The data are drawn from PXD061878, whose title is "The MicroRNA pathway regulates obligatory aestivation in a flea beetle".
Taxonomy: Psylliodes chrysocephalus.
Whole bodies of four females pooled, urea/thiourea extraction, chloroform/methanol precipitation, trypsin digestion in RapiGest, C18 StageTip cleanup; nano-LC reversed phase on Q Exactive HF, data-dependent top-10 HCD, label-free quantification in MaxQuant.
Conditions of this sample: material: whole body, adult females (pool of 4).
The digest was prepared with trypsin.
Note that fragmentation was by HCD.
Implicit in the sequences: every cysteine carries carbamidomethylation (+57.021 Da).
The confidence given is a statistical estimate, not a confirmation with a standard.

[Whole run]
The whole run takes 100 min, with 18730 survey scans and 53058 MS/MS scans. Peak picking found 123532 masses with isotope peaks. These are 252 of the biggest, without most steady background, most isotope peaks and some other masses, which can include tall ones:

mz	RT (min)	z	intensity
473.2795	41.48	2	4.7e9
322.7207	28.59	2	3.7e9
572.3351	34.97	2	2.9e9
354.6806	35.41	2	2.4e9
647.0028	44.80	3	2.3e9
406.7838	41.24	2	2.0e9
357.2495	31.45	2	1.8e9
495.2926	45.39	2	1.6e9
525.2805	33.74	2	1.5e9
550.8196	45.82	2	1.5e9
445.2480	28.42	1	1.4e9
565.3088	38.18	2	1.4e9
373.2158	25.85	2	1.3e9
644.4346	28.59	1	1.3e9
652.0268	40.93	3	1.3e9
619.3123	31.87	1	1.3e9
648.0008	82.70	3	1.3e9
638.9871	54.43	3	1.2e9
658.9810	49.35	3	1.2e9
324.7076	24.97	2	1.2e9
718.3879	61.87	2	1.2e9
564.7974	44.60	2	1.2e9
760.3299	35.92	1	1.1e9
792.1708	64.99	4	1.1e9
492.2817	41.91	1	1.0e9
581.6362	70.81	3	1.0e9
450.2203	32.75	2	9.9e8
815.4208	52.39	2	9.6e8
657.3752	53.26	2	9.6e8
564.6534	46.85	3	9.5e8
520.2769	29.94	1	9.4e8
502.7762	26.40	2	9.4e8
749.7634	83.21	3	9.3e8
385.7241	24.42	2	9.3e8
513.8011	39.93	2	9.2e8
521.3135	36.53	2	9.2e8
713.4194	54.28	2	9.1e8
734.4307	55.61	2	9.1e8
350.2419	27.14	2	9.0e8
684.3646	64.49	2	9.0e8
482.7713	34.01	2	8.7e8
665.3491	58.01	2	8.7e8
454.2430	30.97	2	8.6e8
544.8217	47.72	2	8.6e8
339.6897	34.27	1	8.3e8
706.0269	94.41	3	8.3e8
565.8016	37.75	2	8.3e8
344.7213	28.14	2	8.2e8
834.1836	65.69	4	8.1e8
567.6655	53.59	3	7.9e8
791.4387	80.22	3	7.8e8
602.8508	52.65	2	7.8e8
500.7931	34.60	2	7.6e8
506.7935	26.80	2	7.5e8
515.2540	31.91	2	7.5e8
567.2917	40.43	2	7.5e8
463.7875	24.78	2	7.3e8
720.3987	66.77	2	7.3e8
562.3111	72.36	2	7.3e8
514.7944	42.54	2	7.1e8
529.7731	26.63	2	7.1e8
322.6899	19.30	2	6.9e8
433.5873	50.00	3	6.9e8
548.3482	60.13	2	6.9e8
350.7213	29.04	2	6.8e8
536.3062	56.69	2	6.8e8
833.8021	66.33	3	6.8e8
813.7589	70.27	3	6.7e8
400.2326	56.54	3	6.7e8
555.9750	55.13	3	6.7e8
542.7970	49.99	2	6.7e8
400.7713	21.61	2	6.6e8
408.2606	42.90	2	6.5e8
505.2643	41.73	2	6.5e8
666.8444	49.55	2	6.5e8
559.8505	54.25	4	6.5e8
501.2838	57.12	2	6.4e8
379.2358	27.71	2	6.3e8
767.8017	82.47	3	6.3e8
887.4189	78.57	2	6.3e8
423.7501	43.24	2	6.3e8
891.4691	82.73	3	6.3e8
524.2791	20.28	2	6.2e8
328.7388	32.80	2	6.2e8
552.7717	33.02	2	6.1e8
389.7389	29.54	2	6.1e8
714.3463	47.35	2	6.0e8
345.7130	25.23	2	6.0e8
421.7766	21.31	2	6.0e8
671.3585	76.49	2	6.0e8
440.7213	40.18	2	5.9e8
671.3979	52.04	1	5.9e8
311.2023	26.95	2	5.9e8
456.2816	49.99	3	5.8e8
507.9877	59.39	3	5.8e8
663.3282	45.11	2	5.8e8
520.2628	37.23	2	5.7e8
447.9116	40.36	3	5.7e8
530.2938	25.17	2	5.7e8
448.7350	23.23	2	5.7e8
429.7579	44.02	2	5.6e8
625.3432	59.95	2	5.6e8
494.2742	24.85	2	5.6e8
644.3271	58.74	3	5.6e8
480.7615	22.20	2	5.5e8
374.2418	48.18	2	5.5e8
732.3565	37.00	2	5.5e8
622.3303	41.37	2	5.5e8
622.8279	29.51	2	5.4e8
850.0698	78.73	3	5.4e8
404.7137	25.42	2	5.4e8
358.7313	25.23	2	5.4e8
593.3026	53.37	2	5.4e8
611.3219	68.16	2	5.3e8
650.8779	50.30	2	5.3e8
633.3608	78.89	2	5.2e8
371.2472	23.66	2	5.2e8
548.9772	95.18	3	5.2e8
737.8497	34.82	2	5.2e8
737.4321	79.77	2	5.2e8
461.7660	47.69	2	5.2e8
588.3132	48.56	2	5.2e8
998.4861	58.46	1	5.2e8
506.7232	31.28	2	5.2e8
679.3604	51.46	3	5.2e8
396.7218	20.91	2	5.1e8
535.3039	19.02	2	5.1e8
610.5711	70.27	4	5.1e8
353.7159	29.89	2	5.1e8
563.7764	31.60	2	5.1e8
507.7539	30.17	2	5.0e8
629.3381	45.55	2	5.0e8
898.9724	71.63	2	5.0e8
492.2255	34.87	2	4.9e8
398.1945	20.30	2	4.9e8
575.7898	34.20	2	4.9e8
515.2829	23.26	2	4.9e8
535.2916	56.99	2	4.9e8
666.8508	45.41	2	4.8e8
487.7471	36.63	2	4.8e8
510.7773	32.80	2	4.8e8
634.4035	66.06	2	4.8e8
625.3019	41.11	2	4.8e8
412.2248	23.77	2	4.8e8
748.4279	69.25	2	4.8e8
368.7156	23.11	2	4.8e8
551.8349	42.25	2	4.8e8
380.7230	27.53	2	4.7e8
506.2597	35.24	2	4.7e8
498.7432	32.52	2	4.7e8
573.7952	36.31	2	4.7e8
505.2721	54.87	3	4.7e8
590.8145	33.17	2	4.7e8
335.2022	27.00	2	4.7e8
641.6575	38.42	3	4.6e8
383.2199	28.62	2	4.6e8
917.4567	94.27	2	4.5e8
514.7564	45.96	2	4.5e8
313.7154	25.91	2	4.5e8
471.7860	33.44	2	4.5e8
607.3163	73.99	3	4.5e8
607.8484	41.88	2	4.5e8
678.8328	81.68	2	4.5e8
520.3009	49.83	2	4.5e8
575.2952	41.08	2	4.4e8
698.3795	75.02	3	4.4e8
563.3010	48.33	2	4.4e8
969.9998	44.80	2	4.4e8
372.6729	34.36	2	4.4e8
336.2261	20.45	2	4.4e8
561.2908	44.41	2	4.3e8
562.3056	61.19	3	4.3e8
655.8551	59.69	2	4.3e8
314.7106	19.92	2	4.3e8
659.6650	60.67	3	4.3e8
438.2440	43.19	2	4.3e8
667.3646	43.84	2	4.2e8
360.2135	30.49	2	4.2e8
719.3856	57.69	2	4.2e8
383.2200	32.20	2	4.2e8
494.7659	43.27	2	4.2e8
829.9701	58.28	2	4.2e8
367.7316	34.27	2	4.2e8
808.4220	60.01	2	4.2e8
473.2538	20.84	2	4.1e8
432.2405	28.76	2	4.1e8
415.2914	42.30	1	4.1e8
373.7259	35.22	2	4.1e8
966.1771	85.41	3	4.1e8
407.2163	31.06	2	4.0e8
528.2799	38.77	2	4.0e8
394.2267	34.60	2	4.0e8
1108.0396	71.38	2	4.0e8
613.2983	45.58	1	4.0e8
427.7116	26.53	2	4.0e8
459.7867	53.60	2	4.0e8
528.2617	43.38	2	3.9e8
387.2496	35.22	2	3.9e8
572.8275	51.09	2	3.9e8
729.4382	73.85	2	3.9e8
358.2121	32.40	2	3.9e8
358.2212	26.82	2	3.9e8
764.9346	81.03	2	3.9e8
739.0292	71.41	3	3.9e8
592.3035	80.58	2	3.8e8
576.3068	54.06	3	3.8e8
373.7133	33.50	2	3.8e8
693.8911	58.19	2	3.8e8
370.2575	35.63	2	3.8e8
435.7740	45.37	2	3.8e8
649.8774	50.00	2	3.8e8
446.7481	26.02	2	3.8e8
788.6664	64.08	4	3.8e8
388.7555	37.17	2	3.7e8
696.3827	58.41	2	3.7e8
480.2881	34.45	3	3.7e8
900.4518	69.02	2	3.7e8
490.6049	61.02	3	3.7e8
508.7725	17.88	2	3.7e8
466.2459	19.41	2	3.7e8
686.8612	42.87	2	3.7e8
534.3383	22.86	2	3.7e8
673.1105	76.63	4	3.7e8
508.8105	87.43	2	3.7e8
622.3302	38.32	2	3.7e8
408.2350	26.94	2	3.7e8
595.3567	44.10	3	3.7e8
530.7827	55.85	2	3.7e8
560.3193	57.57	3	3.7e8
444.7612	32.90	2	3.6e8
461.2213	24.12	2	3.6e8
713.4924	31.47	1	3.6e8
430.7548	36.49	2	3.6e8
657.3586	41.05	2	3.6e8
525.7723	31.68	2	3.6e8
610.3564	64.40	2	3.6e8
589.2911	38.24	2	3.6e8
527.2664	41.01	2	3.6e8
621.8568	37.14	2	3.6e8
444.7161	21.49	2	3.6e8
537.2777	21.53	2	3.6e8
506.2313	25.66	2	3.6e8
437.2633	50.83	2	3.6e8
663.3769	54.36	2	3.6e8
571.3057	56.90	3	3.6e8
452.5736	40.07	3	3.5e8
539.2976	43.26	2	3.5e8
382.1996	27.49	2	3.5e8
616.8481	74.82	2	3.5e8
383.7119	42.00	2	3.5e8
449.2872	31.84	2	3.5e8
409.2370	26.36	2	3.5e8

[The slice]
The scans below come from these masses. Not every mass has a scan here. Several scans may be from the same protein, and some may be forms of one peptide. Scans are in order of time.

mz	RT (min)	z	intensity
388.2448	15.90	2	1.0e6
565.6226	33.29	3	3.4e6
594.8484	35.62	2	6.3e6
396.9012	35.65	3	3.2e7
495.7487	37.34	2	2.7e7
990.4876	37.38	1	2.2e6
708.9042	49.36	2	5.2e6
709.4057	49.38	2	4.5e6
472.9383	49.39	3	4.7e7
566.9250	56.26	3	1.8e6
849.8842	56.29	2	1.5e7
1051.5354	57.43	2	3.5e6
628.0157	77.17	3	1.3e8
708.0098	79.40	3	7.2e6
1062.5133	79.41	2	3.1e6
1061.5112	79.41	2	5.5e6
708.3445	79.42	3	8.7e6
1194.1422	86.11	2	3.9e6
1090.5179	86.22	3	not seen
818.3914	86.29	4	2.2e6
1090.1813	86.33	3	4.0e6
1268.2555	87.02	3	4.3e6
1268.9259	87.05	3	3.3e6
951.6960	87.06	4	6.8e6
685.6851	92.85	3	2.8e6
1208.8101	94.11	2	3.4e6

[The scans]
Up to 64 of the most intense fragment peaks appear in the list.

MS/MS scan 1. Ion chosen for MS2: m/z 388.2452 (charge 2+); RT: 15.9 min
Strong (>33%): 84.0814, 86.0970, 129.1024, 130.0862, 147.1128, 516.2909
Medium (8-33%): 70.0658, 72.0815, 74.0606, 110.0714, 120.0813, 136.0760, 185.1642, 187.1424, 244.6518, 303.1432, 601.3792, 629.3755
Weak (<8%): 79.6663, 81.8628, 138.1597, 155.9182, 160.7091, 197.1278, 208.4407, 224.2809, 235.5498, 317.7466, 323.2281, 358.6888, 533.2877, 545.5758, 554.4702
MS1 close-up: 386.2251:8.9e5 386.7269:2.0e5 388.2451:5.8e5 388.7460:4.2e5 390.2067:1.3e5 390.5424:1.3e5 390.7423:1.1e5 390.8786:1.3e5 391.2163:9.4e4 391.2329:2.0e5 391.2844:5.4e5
Plausible peptides: no confident match

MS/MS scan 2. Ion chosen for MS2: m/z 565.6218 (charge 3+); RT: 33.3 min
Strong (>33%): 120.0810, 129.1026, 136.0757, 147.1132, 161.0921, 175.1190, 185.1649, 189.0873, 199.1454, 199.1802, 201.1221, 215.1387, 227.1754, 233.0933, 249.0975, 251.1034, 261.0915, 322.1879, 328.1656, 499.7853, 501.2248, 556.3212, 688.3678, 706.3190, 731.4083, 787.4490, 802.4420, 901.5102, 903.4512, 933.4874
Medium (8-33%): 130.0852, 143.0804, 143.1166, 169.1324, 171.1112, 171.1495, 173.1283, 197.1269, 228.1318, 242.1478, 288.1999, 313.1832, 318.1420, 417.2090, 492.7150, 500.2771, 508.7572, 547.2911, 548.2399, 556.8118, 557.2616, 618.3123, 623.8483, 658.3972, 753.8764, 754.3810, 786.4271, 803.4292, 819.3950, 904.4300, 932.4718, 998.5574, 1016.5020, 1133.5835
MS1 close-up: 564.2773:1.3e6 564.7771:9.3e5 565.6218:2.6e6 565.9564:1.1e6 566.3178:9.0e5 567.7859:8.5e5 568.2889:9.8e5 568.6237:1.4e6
Plausible peptides:
* TSMELTVDETKDVVK (prob. 95%)
Source protein: Gamma-interferon-inducible lysosomal thiol reductase (PSYICH_LOCUS1047, A0A9P0CEF3)
Fragment assignments: 147.11 (y1) | 173.13 (y3++) | 933.49 (y8) | 623.85 (y11++) | 688.37 (y12++) | 189.09 (b2) | 129.10 (y1-H2O) | 130.09 (y1-NH3) | 161.09 (a2)

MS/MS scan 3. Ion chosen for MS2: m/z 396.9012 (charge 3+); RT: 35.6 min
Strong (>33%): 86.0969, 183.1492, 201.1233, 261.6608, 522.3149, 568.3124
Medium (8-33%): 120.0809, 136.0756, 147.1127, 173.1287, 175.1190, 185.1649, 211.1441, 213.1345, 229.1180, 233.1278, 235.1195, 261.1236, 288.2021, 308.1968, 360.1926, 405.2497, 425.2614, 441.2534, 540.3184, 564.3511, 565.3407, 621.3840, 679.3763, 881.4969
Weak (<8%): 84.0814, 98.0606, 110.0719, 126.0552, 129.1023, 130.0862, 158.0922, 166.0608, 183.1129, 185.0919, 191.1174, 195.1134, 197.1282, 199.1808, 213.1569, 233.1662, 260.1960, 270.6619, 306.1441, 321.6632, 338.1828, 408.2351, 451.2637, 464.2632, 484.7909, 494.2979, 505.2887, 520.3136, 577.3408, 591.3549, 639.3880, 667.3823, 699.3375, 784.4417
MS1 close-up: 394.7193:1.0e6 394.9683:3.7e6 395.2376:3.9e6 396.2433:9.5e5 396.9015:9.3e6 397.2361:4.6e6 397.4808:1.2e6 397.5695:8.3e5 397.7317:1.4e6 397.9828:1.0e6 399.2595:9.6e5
Plausible peptides:
* PPLPYVPHIR (prob. 99%)
Source protein: Gamma-interferon-inducible lysosomal thiol reductase (PSYICH_LOCUS1047, A0A9P0CEF3)
Fragment assignments: 175.12 (y1) | 288.20 (y2) | 425.26 (y3) | 213.13 (y3++) | 522.31 (y4) | 261.66 (y4++) | 621.38 (y5) | 784.44 (y6) | 881.50 (y7) | 441.25 (y7++) | 195.11 (b2) | 308.20 (b3) | 405.25 (b4) | 568.31 (b5) | 667.38 (b6) | 158.09 (y1-NH3) | 408.24 (y3-NH3) | 505.29 (y4-NH3) | 540.32 (a5) | 639.39 (a6) | 183.15 (internal-PL-CO) | 197.13 (internal-VP) | 211.14 (internal-PL) | 233.13 (internal-PY-CO) | 235.12 (internal-PH) | 261.12 (internal-PY) | 360.19 (internal-PYV) | 86.10 (immonium L/I) | 110.07 (immonium H) | 136.08 (immonium Y)

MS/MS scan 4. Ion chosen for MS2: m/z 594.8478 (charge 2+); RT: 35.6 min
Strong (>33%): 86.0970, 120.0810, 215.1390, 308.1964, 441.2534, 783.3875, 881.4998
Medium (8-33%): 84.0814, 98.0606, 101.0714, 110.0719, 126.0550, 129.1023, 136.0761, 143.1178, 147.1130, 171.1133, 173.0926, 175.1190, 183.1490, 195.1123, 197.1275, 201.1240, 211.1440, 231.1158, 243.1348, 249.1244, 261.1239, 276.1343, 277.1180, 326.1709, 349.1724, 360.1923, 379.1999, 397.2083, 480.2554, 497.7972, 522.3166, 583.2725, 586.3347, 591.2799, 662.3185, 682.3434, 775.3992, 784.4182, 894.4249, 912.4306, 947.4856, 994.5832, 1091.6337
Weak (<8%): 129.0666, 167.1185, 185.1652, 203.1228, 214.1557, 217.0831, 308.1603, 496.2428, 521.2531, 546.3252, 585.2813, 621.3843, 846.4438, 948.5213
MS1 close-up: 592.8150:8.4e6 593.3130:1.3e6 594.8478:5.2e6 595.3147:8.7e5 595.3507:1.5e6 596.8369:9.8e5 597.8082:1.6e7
The same neutral mass as scan 3, in a different charge state and at about the same time. Recurring here: that scan's b2, b3, y1, y4, y5, y7 and y7++.
Plausible peptides:
* PPLPYVPHIR (prob. 99%)
Source protein: Gamma-interferon-inducible lysosomal thiol reductase (PSYICH_LOCUS1047, A0A9P0CEF3)
Fragment assignments: 175.12 (y1) | 522.32 (y4) | 621.38 (y5) | 881.50 (y7) | 441.25 (y7++) | 994.58 (y8) | 497.80 (y8++) | 1091.63 (y9) | 546.33 (y9++) | 195.11 (b2) | 308.20 (b3) | 167.12 (a2) | 586.33 (prec-NH3++) | 360.19 (internal-PYV) | 86.10 (immonium L/I) | 110.07 (immonium H) | 136.08 (immonium Y)

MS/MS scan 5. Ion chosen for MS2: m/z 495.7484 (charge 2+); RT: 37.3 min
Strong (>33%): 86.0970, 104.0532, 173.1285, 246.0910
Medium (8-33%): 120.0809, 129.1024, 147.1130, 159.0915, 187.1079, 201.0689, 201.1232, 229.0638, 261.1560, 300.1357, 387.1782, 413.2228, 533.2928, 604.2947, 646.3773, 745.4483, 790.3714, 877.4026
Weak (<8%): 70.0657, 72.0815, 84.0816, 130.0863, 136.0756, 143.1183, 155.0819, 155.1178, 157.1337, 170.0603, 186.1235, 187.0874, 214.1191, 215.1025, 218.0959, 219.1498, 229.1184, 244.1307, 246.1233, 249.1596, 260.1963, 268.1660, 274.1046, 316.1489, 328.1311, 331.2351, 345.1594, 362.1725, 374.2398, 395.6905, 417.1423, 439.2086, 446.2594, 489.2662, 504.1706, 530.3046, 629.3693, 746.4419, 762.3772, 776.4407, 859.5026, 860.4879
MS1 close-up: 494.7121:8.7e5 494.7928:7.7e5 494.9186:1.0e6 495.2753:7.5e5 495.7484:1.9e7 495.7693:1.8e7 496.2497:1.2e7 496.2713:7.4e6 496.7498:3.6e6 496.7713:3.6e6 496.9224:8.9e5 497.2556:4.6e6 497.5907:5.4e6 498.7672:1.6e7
Plausible peptides:
* LSWDDINK (prob. 99%)
Source protein: Gamma-interferon-inducible lysosomal thiol reductase (PSYICH_LOCUS1047, A0A9P0CEF3)
Fragment assignments: 147.11 (y1) | 261.16 (y2) | 374.24 (y3) | 489.27 (y4) | 604.29 (y5) | 790.37 (y6) | 395.69 (y6++) | 877.40 (y7) | 439.21 (y7++) | 201.12 (b2) | 129.10 (y1-H2O) | 130.09 (y1-NH3) | 244.13 (y2-NH3) | 387.18 (y6-NH3++) | 173.13 (a2) | 229.12 (internal-DI) | 417.14 (internal-WDD) | 504.17 (internal-SWDD) | 84.08 (immonium K-NH3) | 86.10 (immonium L/I) | 159.09 (immonium W)
Further peaks fit a co-eluting peptide: MNVLSDALK [z=2] - 246.09 (b2) | 260.20 (y2) | 331.24 (y3) | 345.16 (b3) | 446.26 (y4) | 533.29 (y5) | 646.38 (y6) | 745.45 (y7)

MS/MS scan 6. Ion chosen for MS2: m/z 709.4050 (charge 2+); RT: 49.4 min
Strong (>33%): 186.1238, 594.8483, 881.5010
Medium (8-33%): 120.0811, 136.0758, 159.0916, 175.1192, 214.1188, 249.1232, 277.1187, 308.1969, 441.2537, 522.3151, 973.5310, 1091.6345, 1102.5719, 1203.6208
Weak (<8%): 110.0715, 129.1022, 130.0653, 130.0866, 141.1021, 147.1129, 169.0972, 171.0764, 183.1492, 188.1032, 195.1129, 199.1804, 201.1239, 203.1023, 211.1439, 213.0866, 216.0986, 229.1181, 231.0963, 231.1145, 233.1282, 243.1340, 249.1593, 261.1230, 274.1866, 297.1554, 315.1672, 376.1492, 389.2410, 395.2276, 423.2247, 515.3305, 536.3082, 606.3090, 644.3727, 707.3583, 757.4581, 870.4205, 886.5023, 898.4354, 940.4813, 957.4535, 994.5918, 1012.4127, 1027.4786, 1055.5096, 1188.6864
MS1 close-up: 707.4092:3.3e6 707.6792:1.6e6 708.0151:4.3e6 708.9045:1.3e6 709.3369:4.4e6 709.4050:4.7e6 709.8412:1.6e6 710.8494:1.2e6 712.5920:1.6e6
Plausible peptides:
* IDPPLPYVPHIR isolated at M+1 (prob. 99%)
Source protein: Gamma-interferon-inducible lysosomal thiol reductase (PSYICH_LOCUS1047, A0A9P0CEF3)
Fragment assignments: 175.12 (y1) | 522.32 (y4) | 881.50 (y7) | 441.25 (y7++) | 994.59 (y8) | 1091.63 (y9) | 1188.69 (y10) | 594.85 (y10++) | 229.12 (b2) | 423.22 (b4) | 536.31 (b5) | 201.12 (a2) | 395.23 (a4) | 308.20 (internal-PPL) | 110.07 (immonium H) | 136.08 (immonium Y)

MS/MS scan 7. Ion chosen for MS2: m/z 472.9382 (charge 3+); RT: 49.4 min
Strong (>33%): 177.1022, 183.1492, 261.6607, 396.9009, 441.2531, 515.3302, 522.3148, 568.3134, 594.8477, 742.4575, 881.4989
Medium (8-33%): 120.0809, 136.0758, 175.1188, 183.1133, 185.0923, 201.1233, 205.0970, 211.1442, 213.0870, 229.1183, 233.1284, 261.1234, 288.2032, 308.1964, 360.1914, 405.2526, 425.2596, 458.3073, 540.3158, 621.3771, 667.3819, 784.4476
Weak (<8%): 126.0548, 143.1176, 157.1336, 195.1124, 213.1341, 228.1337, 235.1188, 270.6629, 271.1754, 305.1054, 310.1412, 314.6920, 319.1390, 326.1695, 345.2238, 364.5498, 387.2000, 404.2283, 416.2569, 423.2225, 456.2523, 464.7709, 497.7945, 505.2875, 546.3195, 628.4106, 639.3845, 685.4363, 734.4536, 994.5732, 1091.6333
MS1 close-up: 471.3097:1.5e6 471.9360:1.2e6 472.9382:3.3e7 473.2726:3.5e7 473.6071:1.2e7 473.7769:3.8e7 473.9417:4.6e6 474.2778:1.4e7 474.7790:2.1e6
Compared with scan 3, the neutral mass is about 228.11 Da heavier. Shared peaks include that scan's y3, y3++, y4, y4++, y5, y6, y7 and y7++. Shifted by that mass: that scan's b2 to 423.22 (b4 here).
Plausible peptides:
* IDPPLPYVPHIR (prob. 99%)
Source protein: Gamma-interferon-inducible lysosomal thiol reductase (PSYICH_LOCUS1047, A0A9P0CEF3)
Fragment assignments: 175.12 (y1) | 288.20 (y2) | 425.26 (y3) | 213.13 (y3++) | 522.31 (y4) | 261.66 (y4++) | 621.38 (y5) | 784.45 (y6) | 881.50 (y7) | 441.25 (y7++) | 994.57 (y8) | 497.79 (y8++) | 1091.63 (y9) | 546.32 (y9++) | 364.55 (y9+++) | 594.85 (y10++) | 396.90 (y10+++) | 229.12 (b2) | 326.17 (b3) | 423.22 (b4) | 271.18 (y2-NH3) | 505.29 (y4-NH3) | 201.12 (a2) | 183.15 (internal-PL-CO) | 185.09 (internal-DP-CO) | 195.11 (internal-PP) | 211.14 (internal-PL) | 213.09 (internal-DP) | 233.13 (internal-PY-CO) | 235.12 (internal-PH) | 261.12 (internal-PY) | 308.20 (internal-PPL) | 310.14 (internal-DPP) | 360.19 (internal-PYV) | 568.31 (internal-PPLPY) | 667.38 (internal-PPLPYV) | 136.08 (immonium Y)

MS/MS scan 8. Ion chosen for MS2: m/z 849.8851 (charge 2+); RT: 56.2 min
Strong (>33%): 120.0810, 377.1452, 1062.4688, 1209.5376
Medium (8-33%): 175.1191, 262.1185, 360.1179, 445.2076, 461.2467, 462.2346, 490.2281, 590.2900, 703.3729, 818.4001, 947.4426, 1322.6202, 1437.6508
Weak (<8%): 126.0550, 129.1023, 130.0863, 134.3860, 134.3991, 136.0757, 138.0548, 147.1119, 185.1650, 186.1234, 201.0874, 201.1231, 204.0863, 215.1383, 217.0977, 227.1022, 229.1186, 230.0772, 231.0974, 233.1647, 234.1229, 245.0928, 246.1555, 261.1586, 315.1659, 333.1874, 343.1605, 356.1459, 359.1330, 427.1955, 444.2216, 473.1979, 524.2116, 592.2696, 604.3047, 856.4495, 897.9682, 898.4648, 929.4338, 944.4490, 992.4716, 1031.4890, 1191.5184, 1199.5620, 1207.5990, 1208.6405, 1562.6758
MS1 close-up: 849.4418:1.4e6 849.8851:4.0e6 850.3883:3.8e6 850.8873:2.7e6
Plausible peptides:
* FNDIFDEDLEQSAR (prob. 99%)
Source protein: Gamma-interferon-inducible lysosomal thiol reductase (PSYICH_LOCUS1047, A0A9P0CEF3)
Fragment assignments: 175.12 (y1) | 246.16 (y2) | 333.19 (y3) | 461.25 (y4) | 590.29 (y5) | 703.37 (y6) | 818.40 (y7) | 947.44 (y8) | 1062.47 (y9) | 1209.54 (y10) | 1322.62 (y11) | 1437.65 (y12) | 262.12 (b2) | 377.15 (b3) | 490.23 (b4) | 444.22 (y4-NH3) | 929.43 (y8-H2O) | 1191.52 (y10-H2O) | 245.09 (b2-NH3) | 359.13 (b3-H2O) | 360.12 (b3-NH3) | 473.20 (b4-NH3) | 234.12 (a2) | 462.23 (a4) | 201.12 (internal-DI-CO) | 229.12 (internal-DI) | 230.08 (internal-ND) | 233.16 (internal-IF-CO) | 261.16 (internal-IF) | 343.16 (internal-NDI) | 120.08 (immonium F)

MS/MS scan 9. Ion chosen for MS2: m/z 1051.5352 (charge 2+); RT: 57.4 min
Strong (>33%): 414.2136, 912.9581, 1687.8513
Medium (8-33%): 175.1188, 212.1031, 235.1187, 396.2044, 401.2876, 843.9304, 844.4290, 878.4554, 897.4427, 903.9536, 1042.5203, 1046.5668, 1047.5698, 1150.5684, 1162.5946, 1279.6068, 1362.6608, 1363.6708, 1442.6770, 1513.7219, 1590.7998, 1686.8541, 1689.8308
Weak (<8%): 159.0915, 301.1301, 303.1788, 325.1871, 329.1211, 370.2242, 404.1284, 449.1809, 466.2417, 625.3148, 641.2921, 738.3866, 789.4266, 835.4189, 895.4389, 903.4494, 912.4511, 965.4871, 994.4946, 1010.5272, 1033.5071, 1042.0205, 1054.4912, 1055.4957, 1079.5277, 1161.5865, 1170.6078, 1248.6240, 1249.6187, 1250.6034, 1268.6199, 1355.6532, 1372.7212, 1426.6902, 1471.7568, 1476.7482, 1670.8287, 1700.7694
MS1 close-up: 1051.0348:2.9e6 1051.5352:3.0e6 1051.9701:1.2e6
Plausible peptides:
* CDGAIIVTTPQQVSIEDVR isolated at M+1 (prob. 55%)
Source protein: Cytosolic Fe-S cluster assembly factor NUBP2 homolog (PSYICH_LOCUS12642, A0A9P0GFZ9), if the peptide is right
Fragment assignments: 175.12 (y1) | 1170.61 (y10) | 1372.72 (y12) | 1471.76 (y13) | 404.13 (b4) | 1355.65 (y12-NH3) | 1042.02 (prec-H2O++) | 1042.52 (prec-NH3++)

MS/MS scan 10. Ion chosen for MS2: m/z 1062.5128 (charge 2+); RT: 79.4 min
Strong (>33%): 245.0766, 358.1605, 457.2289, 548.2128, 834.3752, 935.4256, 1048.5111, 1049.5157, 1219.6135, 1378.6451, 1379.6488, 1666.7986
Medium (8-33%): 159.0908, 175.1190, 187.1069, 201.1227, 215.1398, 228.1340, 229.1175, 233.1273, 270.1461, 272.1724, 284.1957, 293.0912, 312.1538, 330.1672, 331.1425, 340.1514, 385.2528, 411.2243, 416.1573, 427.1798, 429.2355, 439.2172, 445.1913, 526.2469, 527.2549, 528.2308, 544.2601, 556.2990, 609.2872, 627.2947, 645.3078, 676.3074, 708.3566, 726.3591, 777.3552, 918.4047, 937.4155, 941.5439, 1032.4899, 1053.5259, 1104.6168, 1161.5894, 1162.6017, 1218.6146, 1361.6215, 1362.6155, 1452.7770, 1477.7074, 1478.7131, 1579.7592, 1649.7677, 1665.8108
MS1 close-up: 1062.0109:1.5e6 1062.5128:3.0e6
Plausible peptides:
* EDLVSTVCGLLTGTKPSACN isolated at M+2 (prob. 99%)
Source protein: Gamma-interferon-inducible lysosomal thiol reductase (PSYICH_LOCUS1047, A0A9P0CEF3)
Fragment assignments: 293.09 (y2) | 548.21 (y5) | 676.31 (y6) | 777.36 (y7) | 834.38 (y8) | 935.43 (y9) | 1048.51 (y10) | 1161.59 (y11) | 1218.61 (y12) | 1378.65 (y13) | 1477.71 (y14) | 245.08 (b2) | 358.16 (b3) | 457.23 (b4) | 544.26 (b5) | 645.31 (b6) | 918.40 (y9-NH3) | 1361.62 (y13-NH3) | 340.15 (b3-H2O) | 439.22 (b4-H2O) | 526.25 (b5-H2O) | 627.29 (b6-H2O) | 726.36 (b7-H2O) | 330.17 (a3) | 429.24 (a4) | 187.11 (internal-VS) | 201.12 (internal-TV) | 215.14 (internal-LT) | 229.12 (internal-DL) | 284.20 (internal-GLL) | 331.14 (internal-CGL) | 416.16 (internal-PSAC) | 527.25 (b5-H2O isotope) | 1049.52 (y10 isotope) | 1162.60 (y11 isotope) | 1219.61 (y12 isotope) | 1362.62 (y13-NH3 isotope) | 1379.65 (y13 isotope) | 1478.71 (y14 isotope)

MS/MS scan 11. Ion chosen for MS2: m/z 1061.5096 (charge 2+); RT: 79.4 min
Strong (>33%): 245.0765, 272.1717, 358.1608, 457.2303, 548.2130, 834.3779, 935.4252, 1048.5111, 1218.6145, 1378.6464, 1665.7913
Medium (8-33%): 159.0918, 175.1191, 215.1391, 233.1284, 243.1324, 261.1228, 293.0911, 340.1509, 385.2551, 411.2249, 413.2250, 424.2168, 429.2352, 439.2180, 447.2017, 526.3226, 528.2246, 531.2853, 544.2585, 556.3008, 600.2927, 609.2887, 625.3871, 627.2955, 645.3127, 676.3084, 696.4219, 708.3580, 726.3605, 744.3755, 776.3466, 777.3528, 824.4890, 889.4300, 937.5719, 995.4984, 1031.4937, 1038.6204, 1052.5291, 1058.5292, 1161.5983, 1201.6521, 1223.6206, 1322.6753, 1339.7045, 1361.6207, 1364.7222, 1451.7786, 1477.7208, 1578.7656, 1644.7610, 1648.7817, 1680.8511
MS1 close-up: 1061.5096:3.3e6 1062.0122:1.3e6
Plausible peptides:
* EDLVSTVCGLLTGTKPSACN (prob. 99%)
Source protein: Gamma-interferon-inducible lysosomal thiol reductase (PSYICH_LOCUS1047, A0A9P0CEF3)
Fragment assignments: 293.09 (y2) | 548.21 (y5) | 676.31 (y6) | 777.35 (y7) | 834.38 (y8) | 935.43 (y9) | 1048.51 (y10) | 1161.60 (y11) | 1218.61 (y12) | 1378.65 (y13) | 1477.72 (y14) | 1578.77 (y15) | 1665.79 (y16) | 245.08 (b2) | 358.16 (b3) | 457.23 (b4) | 544.26 (b5) | 645.31 (b6) | 744.38 (b7) | 1031.49 (y10-NH3) | 1361.62 (y13-NH3) | 1648.78 (y16-NH3) | 340.15 (b3-H2O) | 439.22 (b4-H2O) | 627.30 (b6-H2O) | 726.36 (b7-H2O) | 429.24 (a4) | 215.14 (internal-LT)

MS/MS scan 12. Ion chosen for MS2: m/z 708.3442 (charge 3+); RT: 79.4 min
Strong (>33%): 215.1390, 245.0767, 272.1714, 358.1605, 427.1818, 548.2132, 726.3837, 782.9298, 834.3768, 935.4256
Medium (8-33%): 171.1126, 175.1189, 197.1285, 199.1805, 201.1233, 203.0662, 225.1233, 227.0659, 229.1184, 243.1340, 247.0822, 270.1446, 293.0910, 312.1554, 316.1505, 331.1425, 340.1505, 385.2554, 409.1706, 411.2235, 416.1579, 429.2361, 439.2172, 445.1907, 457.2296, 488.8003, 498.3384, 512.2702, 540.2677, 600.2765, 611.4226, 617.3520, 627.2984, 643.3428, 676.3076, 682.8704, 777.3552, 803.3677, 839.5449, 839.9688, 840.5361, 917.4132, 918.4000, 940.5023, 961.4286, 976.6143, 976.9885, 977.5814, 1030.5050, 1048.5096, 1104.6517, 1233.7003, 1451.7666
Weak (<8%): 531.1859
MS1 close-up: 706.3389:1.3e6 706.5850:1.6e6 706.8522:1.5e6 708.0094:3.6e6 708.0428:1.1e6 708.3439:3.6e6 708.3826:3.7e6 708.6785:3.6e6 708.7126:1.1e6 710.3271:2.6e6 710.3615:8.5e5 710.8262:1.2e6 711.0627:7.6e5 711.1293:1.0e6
Plausible peptides:
* EDLVSTVCGLLTGTKPSACN isolated at M+1 (prob. 99%)
Source protein: Gamma-interferon-inducible lysosomal thiol reductase (PSYICH_LOCUS1047, A0A9P0CEF3)
Fragment assignments: 293.09 (y2) | 548.21 (y5) | 676.31 (y6) | 777.36 (y7) | 834.38 (y8) | 935.43 (y9) | 1048.51 (y10) | 245.08 (b2) | 358.16 (b3) | 457.23 (b4) | 961.43 (b9) | 531.19 (y5-NH3) | 917.41 (y9-H2O) | 918.40 (y9-NH3) | 1030.51 (y10-H2O) | 227.07 (b2-H2O) | 340.15 (b3-H2O) | 439.22 (b4-H2O) | 627.30 (b6-H2O) | 429.24 (a4) | 331.14 (internal-CGL) | 416.16 (internal-PSAC)

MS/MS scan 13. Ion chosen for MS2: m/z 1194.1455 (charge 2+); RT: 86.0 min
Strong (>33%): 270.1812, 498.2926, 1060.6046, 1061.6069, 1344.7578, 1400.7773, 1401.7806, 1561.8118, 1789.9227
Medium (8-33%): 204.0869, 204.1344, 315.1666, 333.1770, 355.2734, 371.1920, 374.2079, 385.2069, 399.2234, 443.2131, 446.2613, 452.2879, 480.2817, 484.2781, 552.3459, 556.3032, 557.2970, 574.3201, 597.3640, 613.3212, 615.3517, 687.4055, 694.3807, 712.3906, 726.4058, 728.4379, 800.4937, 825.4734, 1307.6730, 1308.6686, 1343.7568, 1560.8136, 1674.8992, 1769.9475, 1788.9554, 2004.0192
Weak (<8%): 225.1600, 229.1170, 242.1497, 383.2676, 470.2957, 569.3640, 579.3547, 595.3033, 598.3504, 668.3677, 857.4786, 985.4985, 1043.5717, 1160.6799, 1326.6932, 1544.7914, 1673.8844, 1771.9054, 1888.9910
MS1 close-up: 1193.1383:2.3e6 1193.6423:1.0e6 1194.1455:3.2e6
Plausible peptides:
* VGLLDVDLCGPSVPYLLQLEGK isolated at M+2 (prob. 99%)
Source protein: Cytosolic Fe-S cluster assembly factor NUBP2 homolog (PSYICH_LOCUS12642, A0A9P0GFZ9)
Fragment assignments: 204.13 (y2) | 333.18 (y3) | 446.26 (y4) | 574.32 (y5) | 687.41 (y6) | 800.49 (y7) | 1060.60 (y9) | 1343.76 (y12) | 1400.78 (y13) | 1560.81 (y14) | 1673.88 (y15) | 270.18 (b3) | 383.27 (b4) | 498.29 (b5) | 597.36 (b6) | 712.39 (b7) | 825.47 (b8) | 985.50 (b9) | 315.17 (y3-H2O) | 556.30 (y5-H2O) | 557.30 (y5-NH3) | 1043.57 (y9-NH3) | 1771.91 (y16-NH3) | 480.28 (b5-H2O) | 579.35 (b6-H2O) | 694.38 (b7-H2O) | 1307.67 (b13-H2O) | 355.27 (a4) | 470.30 (a5) | 569.36 (a6) | 229.12 (internal-LD) | 242.15 (internal-LQ) | 371.19 (internal-QLE) | 374.21 (internal-PYL) | 399.22 (internal-GLLD) | 443.21 (internal-LDVD) | 484.28 (internal-LQLE) | 615.35 (internal-PYLLQ) | 728.44 (internal-PYLLQL) | 1061.61 (y9 isotope) | 1308.67 (b13-H2O isotope) | 1344.76 (y12 isotope) | 1401.78 (y13 isotope) | 1561.81 (y14 isotope) | 1674.90 (y15 isotope)

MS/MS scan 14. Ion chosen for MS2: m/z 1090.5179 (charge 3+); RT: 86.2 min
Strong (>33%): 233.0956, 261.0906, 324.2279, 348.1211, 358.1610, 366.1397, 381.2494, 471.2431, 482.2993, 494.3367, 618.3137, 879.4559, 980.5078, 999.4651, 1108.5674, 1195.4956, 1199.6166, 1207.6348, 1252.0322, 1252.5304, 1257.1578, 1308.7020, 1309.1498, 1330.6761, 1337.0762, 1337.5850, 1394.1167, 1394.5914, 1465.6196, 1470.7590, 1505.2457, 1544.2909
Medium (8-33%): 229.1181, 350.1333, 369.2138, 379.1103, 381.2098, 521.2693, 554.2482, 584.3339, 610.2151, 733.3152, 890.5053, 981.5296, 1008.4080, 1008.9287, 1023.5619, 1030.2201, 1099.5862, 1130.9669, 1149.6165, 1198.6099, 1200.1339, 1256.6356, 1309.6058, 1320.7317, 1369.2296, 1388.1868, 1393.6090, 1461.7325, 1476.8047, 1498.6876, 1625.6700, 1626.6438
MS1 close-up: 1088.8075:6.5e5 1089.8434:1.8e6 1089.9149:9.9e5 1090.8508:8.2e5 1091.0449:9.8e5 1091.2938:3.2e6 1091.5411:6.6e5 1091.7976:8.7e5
Plausible peptides:
* TGIPIIGIIENMSGFVCPHCSDCTNIFSK isolated at M+2 (prob. 90%)
Source protein: Cytosolic Fe-S cluster assembly factor NUBP2 homolog (PSYICH_LOCUS12642, A0A9P0GFZ9)
Fragment assignments: 381.21 (y3) | 1465.62 (y12) | 733.32 (y12++) | 1625.67 (y13) | 1008.41 (y17++) | 1130.97 (y19++) | 1195.50 (y20++) | 1252.03 (y21++) | 1337.08 (y23++) | 1393.61 (y24++) | 1498.69 (y26++) | 999.47 (y26+++) | 369.21 (b4) | 482.30 (b5) | 1252.53 (y21++ isotope) | 1337.59 (y23++ isotope) | 1394.12 (y24++ isotope)

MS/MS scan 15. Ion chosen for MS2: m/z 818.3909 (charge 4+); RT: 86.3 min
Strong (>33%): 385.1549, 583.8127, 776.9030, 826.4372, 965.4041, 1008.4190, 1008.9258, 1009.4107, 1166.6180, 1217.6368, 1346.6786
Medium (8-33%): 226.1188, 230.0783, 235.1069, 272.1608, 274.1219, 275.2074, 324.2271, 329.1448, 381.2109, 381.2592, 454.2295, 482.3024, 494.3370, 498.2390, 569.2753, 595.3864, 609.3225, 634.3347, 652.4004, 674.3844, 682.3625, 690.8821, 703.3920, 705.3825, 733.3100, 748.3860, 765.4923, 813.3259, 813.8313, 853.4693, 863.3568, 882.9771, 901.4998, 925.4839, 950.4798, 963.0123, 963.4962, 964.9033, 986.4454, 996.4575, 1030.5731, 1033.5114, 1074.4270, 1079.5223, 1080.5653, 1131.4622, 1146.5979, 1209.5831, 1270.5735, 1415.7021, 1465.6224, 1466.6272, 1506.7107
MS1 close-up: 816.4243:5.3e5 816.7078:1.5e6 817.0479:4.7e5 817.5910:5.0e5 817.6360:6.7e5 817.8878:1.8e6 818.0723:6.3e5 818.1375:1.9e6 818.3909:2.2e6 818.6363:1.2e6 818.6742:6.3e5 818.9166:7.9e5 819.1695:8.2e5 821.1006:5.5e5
Plausible peptides:
* TGIPIIGIIENMSGFVCPHCSDCTNIFSK isolated at M+3 (prob. 85%)
Source protein: Cytosolic Fe-S cluster assembly factor NUBP2 homolog (PSYICH_LOCUS12642, A0A9P0GFZ9)
Fragment assignments: 381.21 (y3) | 1465.62 (y12) | 733.31 (y12++) | 813.33 (y13++) | 964.90 (y16++) | 1008.42 (y17++) | 272.16 (b3) | 482.30 (b5) | 595.39 (b6) | 652.40 (b7) | 765.49 (b8) | 813.83 (y13++ isotope) | 965.40 (y16++ isotope) | 1008.93 (y17++ isotope) | 1466.63 (y12 isotope)

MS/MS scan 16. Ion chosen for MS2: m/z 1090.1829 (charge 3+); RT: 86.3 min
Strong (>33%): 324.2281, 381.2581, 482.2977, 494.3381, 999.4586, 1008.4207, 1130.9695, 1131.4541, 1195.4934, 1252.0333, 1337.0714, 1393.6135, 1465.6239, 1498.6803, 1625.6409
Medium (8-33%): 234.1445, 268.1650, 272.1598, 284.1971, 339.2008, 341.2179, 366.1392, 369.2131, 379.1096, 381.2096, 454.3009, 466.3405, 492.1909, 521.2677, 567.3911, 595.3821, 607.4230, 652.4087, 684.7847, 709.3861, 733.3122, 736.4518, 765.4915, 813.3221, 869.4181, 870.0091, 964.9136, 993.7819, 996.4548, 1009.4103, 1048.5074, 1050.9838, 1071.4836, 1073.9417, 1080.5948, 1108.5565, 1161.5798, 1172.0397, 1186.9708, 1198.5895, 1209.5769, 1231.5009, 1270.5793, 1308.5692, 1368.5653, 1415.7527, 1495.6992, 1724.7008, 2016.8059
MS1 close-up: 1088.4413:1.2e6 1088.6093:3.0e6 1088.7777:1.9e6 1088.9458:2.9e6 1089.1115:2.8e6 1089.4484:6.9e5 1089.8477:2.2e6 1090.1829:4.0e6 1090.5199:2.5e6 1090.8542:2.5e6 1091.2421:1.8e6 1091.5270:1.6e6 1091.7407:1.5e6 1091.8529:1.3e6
Plausible peptides:
* TGIPIIGIIENMSGFVCPHCSDCTNIFSK isolated at M+1 (prob. 99%)
Source protein: Cytosolic Fe-S cluster assembly factor NUBP2 homolog (PSYICH_LOCUS12642, A0A9P0GFZ9)
Fragment assignments: 234.14 (y2) | 381.21 (y3) | 709.39 (y6) | 869.42 (y7) | 1071.48 (y9) | 1231.50 (y10) | 1368.57 (y11) | 684.78 (y11++) | 1465.62 (y12) | 733.31 (y12++) | 1625.64 (y13) | 813.32 (y13++) | 1724.70 (y14) | 964.91 (y16++) | 1008.42 (y17++) | 1073.94 (y18++) | 1130.97 (y19++) | 1195.49 (y20++) | 1252.03 (y21++) | 1308.57 (y22++) | 1337.07 (y23++) | 1393.61 (y24++) | 1498.68 (y26++) | 999.46 (y26+++) | 272.16 (b3) | 369.21 (b4) | 482.30 (b5) | 595.38 (b6) | 652.41 (b7) | 765.49 (b8) | 1186.97 (y20-NH3++) | 341.22 (a4) | 454.30 (a5) | 268.17 (internal-GIP) | 284.20 (internal-IIG) | 324.23 (internal-IPI)

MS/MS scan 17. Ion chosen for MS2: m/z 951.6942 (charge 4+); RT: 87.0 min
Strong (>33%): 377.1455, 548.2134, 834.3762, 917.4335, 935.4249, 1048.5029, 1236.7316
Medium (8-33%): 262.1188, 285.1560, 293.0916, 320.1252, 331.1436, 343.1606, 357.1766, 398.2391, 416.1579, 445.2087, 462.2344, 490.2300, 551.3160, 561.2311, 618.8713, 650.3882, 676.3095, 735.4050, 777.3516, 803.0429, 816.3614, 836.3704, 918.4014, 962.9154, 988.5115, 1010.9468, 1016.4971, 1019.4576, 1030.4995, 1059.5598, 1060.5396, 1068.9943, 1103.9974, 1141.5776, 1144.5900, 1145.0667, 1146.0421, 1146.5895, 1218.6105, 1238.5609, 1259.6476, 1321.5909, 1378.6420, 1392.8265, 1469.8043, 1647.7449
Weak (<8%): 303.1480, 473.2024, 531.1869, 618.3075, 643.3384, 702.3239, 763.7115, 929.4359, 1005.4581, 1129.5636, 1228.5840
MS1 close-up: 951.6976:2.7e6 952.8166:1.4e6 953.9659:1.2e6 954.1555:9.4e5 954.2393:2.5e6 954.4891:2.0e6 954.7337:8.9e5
Plausible peptides:
* FNDIFDEDLEQSAREDLVSTVCGLLTGTKPSACN isolated at M+2 (prob. 90%)
Source protein: Gamma-interferon-inducible lysosomal thiol reductase (PSYICH_LOCUS1047, A0A9P0CEF3)
Fragment assignments: 293.09 (y2) | 548.21 (y5) | 676.31 (y6) | 777.35 (y7) | 834.38 (y8) | 935.42 (y9) | 1048.50 (y10) | 1218.61 (y12) | 1378.64 (y13) | 262.12 (b2) | 377.15 (b3) | 490.23 (b4) | 962.92 (b16++) | 1019.46 (b17++) | 1068.99 (b18++) | 531.19 (y5-NH3) | 816.36 (y8-H2O) | 918.40 (y9-NH3) | 1030.50 (y10-H2O) | 473.20 (b4-NH3) | 1010.95 (b17-NH3++) | 1104.00 (b19-NH3++) | 462.23 (a4) | 331.14 (internal-CGL) | 343.16 (internal-NDI) | 416.16 (internal-PSAC)

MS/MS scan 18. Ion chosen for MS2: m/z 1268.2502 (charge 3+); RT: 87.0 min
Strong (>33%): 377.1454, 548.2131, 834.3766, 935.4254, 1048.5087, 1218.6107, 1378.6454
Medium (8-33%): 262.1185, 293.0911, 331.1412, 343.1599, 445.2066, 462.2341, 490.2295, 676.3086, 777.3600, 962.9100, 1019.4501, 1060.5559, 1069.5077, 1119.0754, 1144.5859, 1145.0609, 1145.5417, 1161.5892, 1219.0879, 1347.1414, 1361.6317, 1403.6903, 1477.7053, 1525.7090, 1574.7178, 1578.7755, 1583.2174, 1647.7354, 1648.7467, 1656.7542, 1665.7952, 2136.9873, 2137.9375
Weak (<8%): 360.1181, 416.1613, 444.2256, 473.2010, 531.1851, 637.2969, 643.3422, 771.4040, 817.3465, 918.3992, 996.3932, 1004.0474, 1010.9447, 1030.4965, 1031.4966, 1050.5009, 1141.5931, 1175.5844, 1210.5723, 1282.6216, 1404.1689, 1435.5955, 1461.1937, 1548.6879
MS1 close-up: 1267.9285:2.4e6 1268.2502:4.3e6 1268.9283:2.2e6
Plausible peptides:
* FNDIFDEDLEQSAREDLVSTVCGLLTGTKPSACN isolated at M+1 (prob. 90%)
Source protein: Gamma-interferon-inducible lysosomal thiol reductase (PSYICH_LOCUS1047, A0A9P0CEF3)
Fragment assignments: 293.09 (y2) | 548.21 (y5) | 676.31 (y6) | 777.36 (y7) | 834.38 (y8) | 935.43 (y9) | 1048.51 (y10) | 1161.59 (y11) | 1218.61 (y12) | 1378.65 (y13) | 1477.71 (y14) | 1578.78 (y15) | 1665.80 (y16) | 1282.62 (y24++) | 1347.14 (y25++) | 1403.69 (y26++) | 1461.19 (y27++) | 1525.71 (y28++) | 1583.22 (y29++) | 1656.75 (y30++) | 262.12 (b2) | 377.15 (b3) | 490.23 (b4) | 637.30 (b5) | 996.39 (b8) | 962.91 (b16++) | 1019.45 (b17++) | 2136.99 (b18) | 531.19 (y5-NH3) | 817.35 (y8-NH3) | 918.40 (y9-NH3) | 1030.50 (y10-H2O) | 1361.63 (y13-NH3) | 1648.75 (y16-NH3) | 1574.72 (y29-NH3++) | 360.12 (b3-NH3) | 473.20 (b4-NH3) | 1435.60 (b12-H2O) | 1010.94 (b17-NH3++) | 462.23 (a4) | 331.14 (internal-CGL) | 343.16 (internal-NDI) | 416.16 (internal-PSAC) | 444.23 (internal-CGLL) | 1031.50 (y10-H2O isotope)

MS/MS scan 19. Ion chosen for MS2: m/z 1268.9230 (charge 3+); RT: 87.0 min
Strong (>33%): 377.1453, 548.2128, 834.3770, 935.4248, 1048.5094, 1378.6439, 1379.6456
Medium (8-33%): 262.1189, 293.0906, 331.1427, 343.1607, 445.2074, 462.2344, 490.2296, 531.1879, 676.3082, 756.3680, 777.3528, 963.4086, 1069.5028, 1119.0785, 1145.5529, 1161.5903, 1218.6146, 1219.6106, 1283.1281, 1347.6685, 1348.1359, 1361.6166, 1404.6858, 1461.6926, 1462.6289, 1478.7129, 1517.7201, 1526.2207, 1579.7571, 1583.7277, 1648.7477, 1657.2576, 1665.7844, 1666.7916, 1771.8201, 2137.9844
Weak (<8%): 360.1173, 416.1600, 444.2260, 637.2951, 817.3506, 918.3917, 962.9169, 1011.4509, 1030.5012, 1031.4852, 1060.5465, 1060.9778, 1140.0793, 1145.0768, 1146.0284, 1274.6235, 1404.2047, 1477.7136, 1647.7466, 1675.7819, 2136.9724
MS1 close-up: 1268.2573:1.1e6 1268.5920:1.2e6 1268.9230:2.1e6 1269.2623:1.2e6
Plausible peptides:
* FNDIFDEDLEQ(deam)SAREDLVSTVCGLLTGTKPSACN isolated at M+2 (prob. 90%)
Source protein: Gamma-interferon-inducible lysosomal thiol reductase (PSYICH_LOCUS1047, A0A9P0CEF3)
Fragment assignments: 293.09 (y2) | 548.21 (y5) | 676.31 (y6) | 777.35 (y7) | 834.38 (y8) | 935.42 (y9) | 1048.51 (y10) | 1161.59 (y11) | 1218.61 (y12) | 1378.64 (y13) | 1477.71 (y14) | 1665.78 (y16) | 1283.13 (y24++) | 1461.69 (y27++) | 1526.22 (y28++) | 1583.73 (y29++) | 1657.26 (y30++) | 262.12 (b2) | 377.15 (b3) | 490.23 (b4) | 637.30 (b5) | 963.41 (b16++) | 531.19 (y5-NH3) | 817.35 (y8-NH3) | 918.39 (y9-NH3) | 1030.50 (y10-H2O) | 1031.49 (y10-NH3) | 1361.62 (y13-NH3) | 360.12 (b3-NH3) | 1060.98 (b18-NH3++) | 462.23 (a4) | 331.14 (internal-CGL) | 343.16 (internal-NDI) | 416.16 (internal-PSAC) | 444.23 (internal-CGLL) | 1219.61 (y12 isotope) | 1379.65 (y13 isotope) | 1478.71 (y14 isotope) | 1666.79 (y16 isotope)

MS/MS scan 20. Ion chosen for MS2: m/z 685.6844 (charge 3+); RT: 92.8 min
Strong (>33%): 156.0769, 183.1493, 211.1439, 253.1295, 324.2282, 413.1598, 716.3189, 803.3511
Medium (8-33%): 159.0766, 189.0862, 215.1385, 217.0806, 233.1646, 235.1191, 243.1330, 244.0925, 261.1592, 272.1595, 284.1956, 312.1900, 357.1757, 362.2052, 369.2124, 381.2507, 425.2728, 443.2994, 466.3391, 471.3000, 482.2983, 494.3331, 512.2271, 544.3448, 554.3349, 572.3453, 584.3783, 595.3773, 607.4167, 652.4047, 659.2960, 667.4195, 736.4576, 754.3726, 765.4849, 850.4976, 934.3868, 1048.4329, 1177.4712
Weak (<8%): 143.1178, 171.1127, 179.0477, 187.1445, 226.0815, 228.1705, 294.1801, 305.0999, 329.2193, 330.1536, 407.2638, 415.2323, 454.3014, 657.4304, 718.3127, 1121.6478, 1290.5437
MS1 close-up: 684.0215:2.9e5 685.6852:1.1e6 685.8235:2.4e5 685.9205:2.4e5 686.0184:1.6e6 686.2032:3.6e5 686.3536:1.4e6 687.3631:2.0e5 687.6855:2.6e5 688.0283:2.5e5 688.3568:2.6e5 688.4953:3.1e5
Plausible peptides:
* TGIPIIGIIENMSGFVCPH (prob. 99%)
Source protein: Cytosolic Fe-S cluster assembly factor NUBP2 homolog (PSYICH_LOCUS12642, A0A9P0GFZ9)
Fragment assignments: 156.08 (y1) | 253.13 (y2) | 413.16 (y3) | 512.23 (y4) | 659.30 (y5) | 330.15 (y5++) | 716.32 (y6) | 803.35 (y7) | 934.39 (y8) | 1048.43 (y9) | 1177.47 (y10) | 1290.54 (y11) | 159.08 (b2) | 272.16 (b3) | 369.21 (b4) | 482.30 (b5) | 595.38 (b6) | 652.40 (b7) | 765.48 (b8) | 1121.65 (b11) | 235.12 (y2-H2O) | 454.30 (a5) | 143.12 (internal-GI-CO) | 171.11 (internal-GI) | 183.15 (internal-IP-CO) | 211.14 (internal-IP) | 215.14 (internal-IE-CO) | 226.08 (internal-EN-H2O) | 243.13 (internal-IE) | 244.09 (internal-EN) | 284.20 (internal-IIG) | 324.23 (internal-IPI) | 357.18 (internal-IEN) | 381.25 (internal-GIPI) | 494.33 (internal-PIIGI) | 607.42 (internal-PIIGII)

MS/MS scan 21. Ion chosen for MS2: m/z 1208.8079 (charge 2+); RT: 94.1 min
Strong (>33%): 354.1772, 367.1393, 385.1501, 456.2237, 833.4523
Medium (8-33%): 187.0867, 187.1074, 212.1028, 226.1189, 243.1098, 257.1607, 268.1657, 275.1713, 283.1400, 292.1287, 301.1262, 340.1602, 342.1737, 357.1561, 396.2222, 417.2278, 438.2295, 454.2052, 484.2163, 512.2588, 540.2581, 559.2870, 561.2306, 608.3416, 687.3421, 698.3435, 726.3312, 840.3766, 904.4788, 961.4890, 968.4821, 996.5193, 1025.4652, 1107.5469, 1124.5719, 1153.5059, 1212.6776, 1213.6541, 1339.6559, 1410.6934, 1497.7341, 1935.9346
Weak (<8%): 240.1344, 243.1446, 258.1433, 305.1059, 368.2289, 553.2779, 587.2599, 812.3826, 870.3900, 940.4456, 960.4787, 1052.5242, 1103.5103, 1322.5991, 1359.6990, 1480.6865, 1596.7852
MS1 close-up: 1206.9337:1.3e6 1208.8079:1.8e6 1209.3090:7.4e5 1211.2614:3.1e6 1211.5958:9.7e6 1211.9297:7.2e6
Plausible peptides: unknown

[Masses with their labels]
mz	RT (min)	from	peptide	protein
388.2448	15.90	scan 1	unknown	-
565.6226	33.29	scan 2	TSMELTVDETKDVVK	Gamma-interferon-inducible lysosomal thiol reductase (A0A9P0CEF3)
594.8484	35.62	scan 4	PPLPYVPHIR	Gamma-interferon-inducible lysosomal thiol reductase (A0A9P0CEF3)
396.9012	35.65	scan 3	PPLPYVPHIR	Gamma-interferon-inducible lysosomal thiol reductase (A0A9P0CEF3)
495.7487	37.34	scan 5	LSWDDINK	Gamma-interferon-inducible lysosomal thiol reductase (A0A9P0CEF3)
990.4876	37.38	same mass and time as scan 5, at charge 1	LSWDDINK	Gamma-interferon-inducible lysosomal thiol reductase (A0A9P0CEF3)
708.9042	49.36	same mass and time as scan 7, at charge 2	IDPPLPYVPHIR	Gamma-interferon-inducible lysosomal thiol reductase (A0A9P0CEF3)
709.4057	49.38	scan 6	IDPPLPYVPHIR isolated at M+1	Gamma-interferon-inducible lysosomal thiol reductase (A0A9P0CEF3)
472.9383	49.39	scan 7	IDPPLPYVPHIR	Gamma-interferon-inducible lysosomal thiol reductase (A0A9P0CEF3)
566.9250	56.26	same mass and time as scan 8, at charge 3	FNDIFDEDLEQSAR	Gamma-interferon-inducible lysosomal thiol reductase (A0A9P0CEF3)
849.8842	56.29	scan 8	FNDIFDEDLEQSAR	Gamma-interferon-inducible lysosomal thiol reductase (A0A9P0CEF3)
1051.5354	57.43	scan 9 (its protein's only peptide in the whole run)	CDGAIIVTTPQQVSIEDVR isolated at M+1 (uncertain)	Cytosolic Fe-S cluster assembly factor NUBP2 homolog (A0A9P0GFZ9), if the peptide is right (rests on one peptide)
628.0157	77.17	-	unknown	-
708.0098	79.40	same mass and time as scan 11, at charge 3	EDLVSTVCGLLTGTKPSACN	Gamma-interferon-inducible lysosomal thiol reductase (A0A9P0CEF3)
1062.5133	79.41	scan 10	EDLVSTVCGLLTGTKPSACN isolated at M+2	Gamma-interferon-inducible lysosomal thiol reductase (A0A9P0CEF3)
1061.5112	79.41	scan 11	EDLVSTVCGLLTGTKPSACN	Gamma-interferon-inducible lysosomal thiol reductase (A0A9P0CEF3)
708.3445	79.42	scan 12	EDLVSTVCGLLTGTKPSACN isolated at M+1	Gamma-interferon-inducible lysosomal thiol reductase (A0A9P0CEF3)
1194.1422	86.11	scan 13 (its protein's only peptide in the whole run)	VGLLDVDLCGPSVPYLLQLEGK isolated at M+2	Cytosolic Fe-S cluster assembly factor NUBP2 homolog (A0A9P0GFZ9) (rests on one peptide)
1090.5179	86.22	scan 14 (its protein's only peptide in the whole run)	TGIPIIGIIENMSGFVCPHCSDCTNIFSK isolated at M+2	Cytosolic Fe-S cluster assembly factor NUBP2 homolog (A0A9P0GFZ9) (rests on one peptide)
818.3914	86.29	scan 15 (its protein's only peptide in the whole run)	TGIPIIGIIENMSGFVCPHCSDCTNIFSK isolated at M+3	Cytosolic Fe-S cluster assembly factor NUBP2 homolog (A0A9P0GFZ9) (rests on one peptide)
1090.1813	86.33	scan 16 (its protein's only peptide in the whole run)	TGIPIIGIIENMSGFVCPHCSDCTNIFSK isolated at M+1	Cytosolic Fe-S cluster assembly factor NUBP2 homolog (A0A9P0GFZ9) (rests on one peptide)
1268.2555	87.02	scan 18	FNDIFDEDLEQSAREDLVSTVCGLLTGTKPSACN isolated at M+1	Gamma-interferon-inducible lysosomal thiol reductase (A0A9P0CEF3)
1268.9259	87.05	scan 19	FNDIFDEDLEQ(deam)SAREDLVSTVCGLLTGTKPSACN isolated at M+2	Gamma-interferon-inducible lysosomal thiol reductase (A0A9P0CEF3)
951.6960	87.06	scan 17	FNDIFDEDLEQSAREDLVSTVCGLLTGTKPSACN isolated at M+2	Gamma-interferon-inducible lysosomal thiol reductase (A0A9P0CEF3)
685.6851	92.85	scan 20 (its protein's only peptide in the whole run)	TGIPIIGIIENMSGFVCPH	Cytosolic Fe-S cluster assembly factor NUBP2 homolog (A0A9P0GFZ9) (rests on one peptide)
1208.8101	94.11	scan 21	unknown	-

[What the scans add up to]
- Scans 2, 3, 4, 5, 6, 7, 8, 10, 11, 12, 17, 18 and 19: 7 peptides of Gamma-interferon-inducible lysosomal thiol reductase (PSYICH_LOCUS1047, A0A9P0CEF3). These scans cover residues 113-127, 135-142 and 162-207 of its 207 residues.
- Scans 13, 14, 15, 16 and 20: 3 peptides of Cytosolic Fe-S cluster assembly factor NUBP2 homolog (PSYICH_LOCUS12642, A0A9P0GFZ9). These scans cover residues 38-59 and 172-200 of its 255 residues. Scan 9 may belong here too.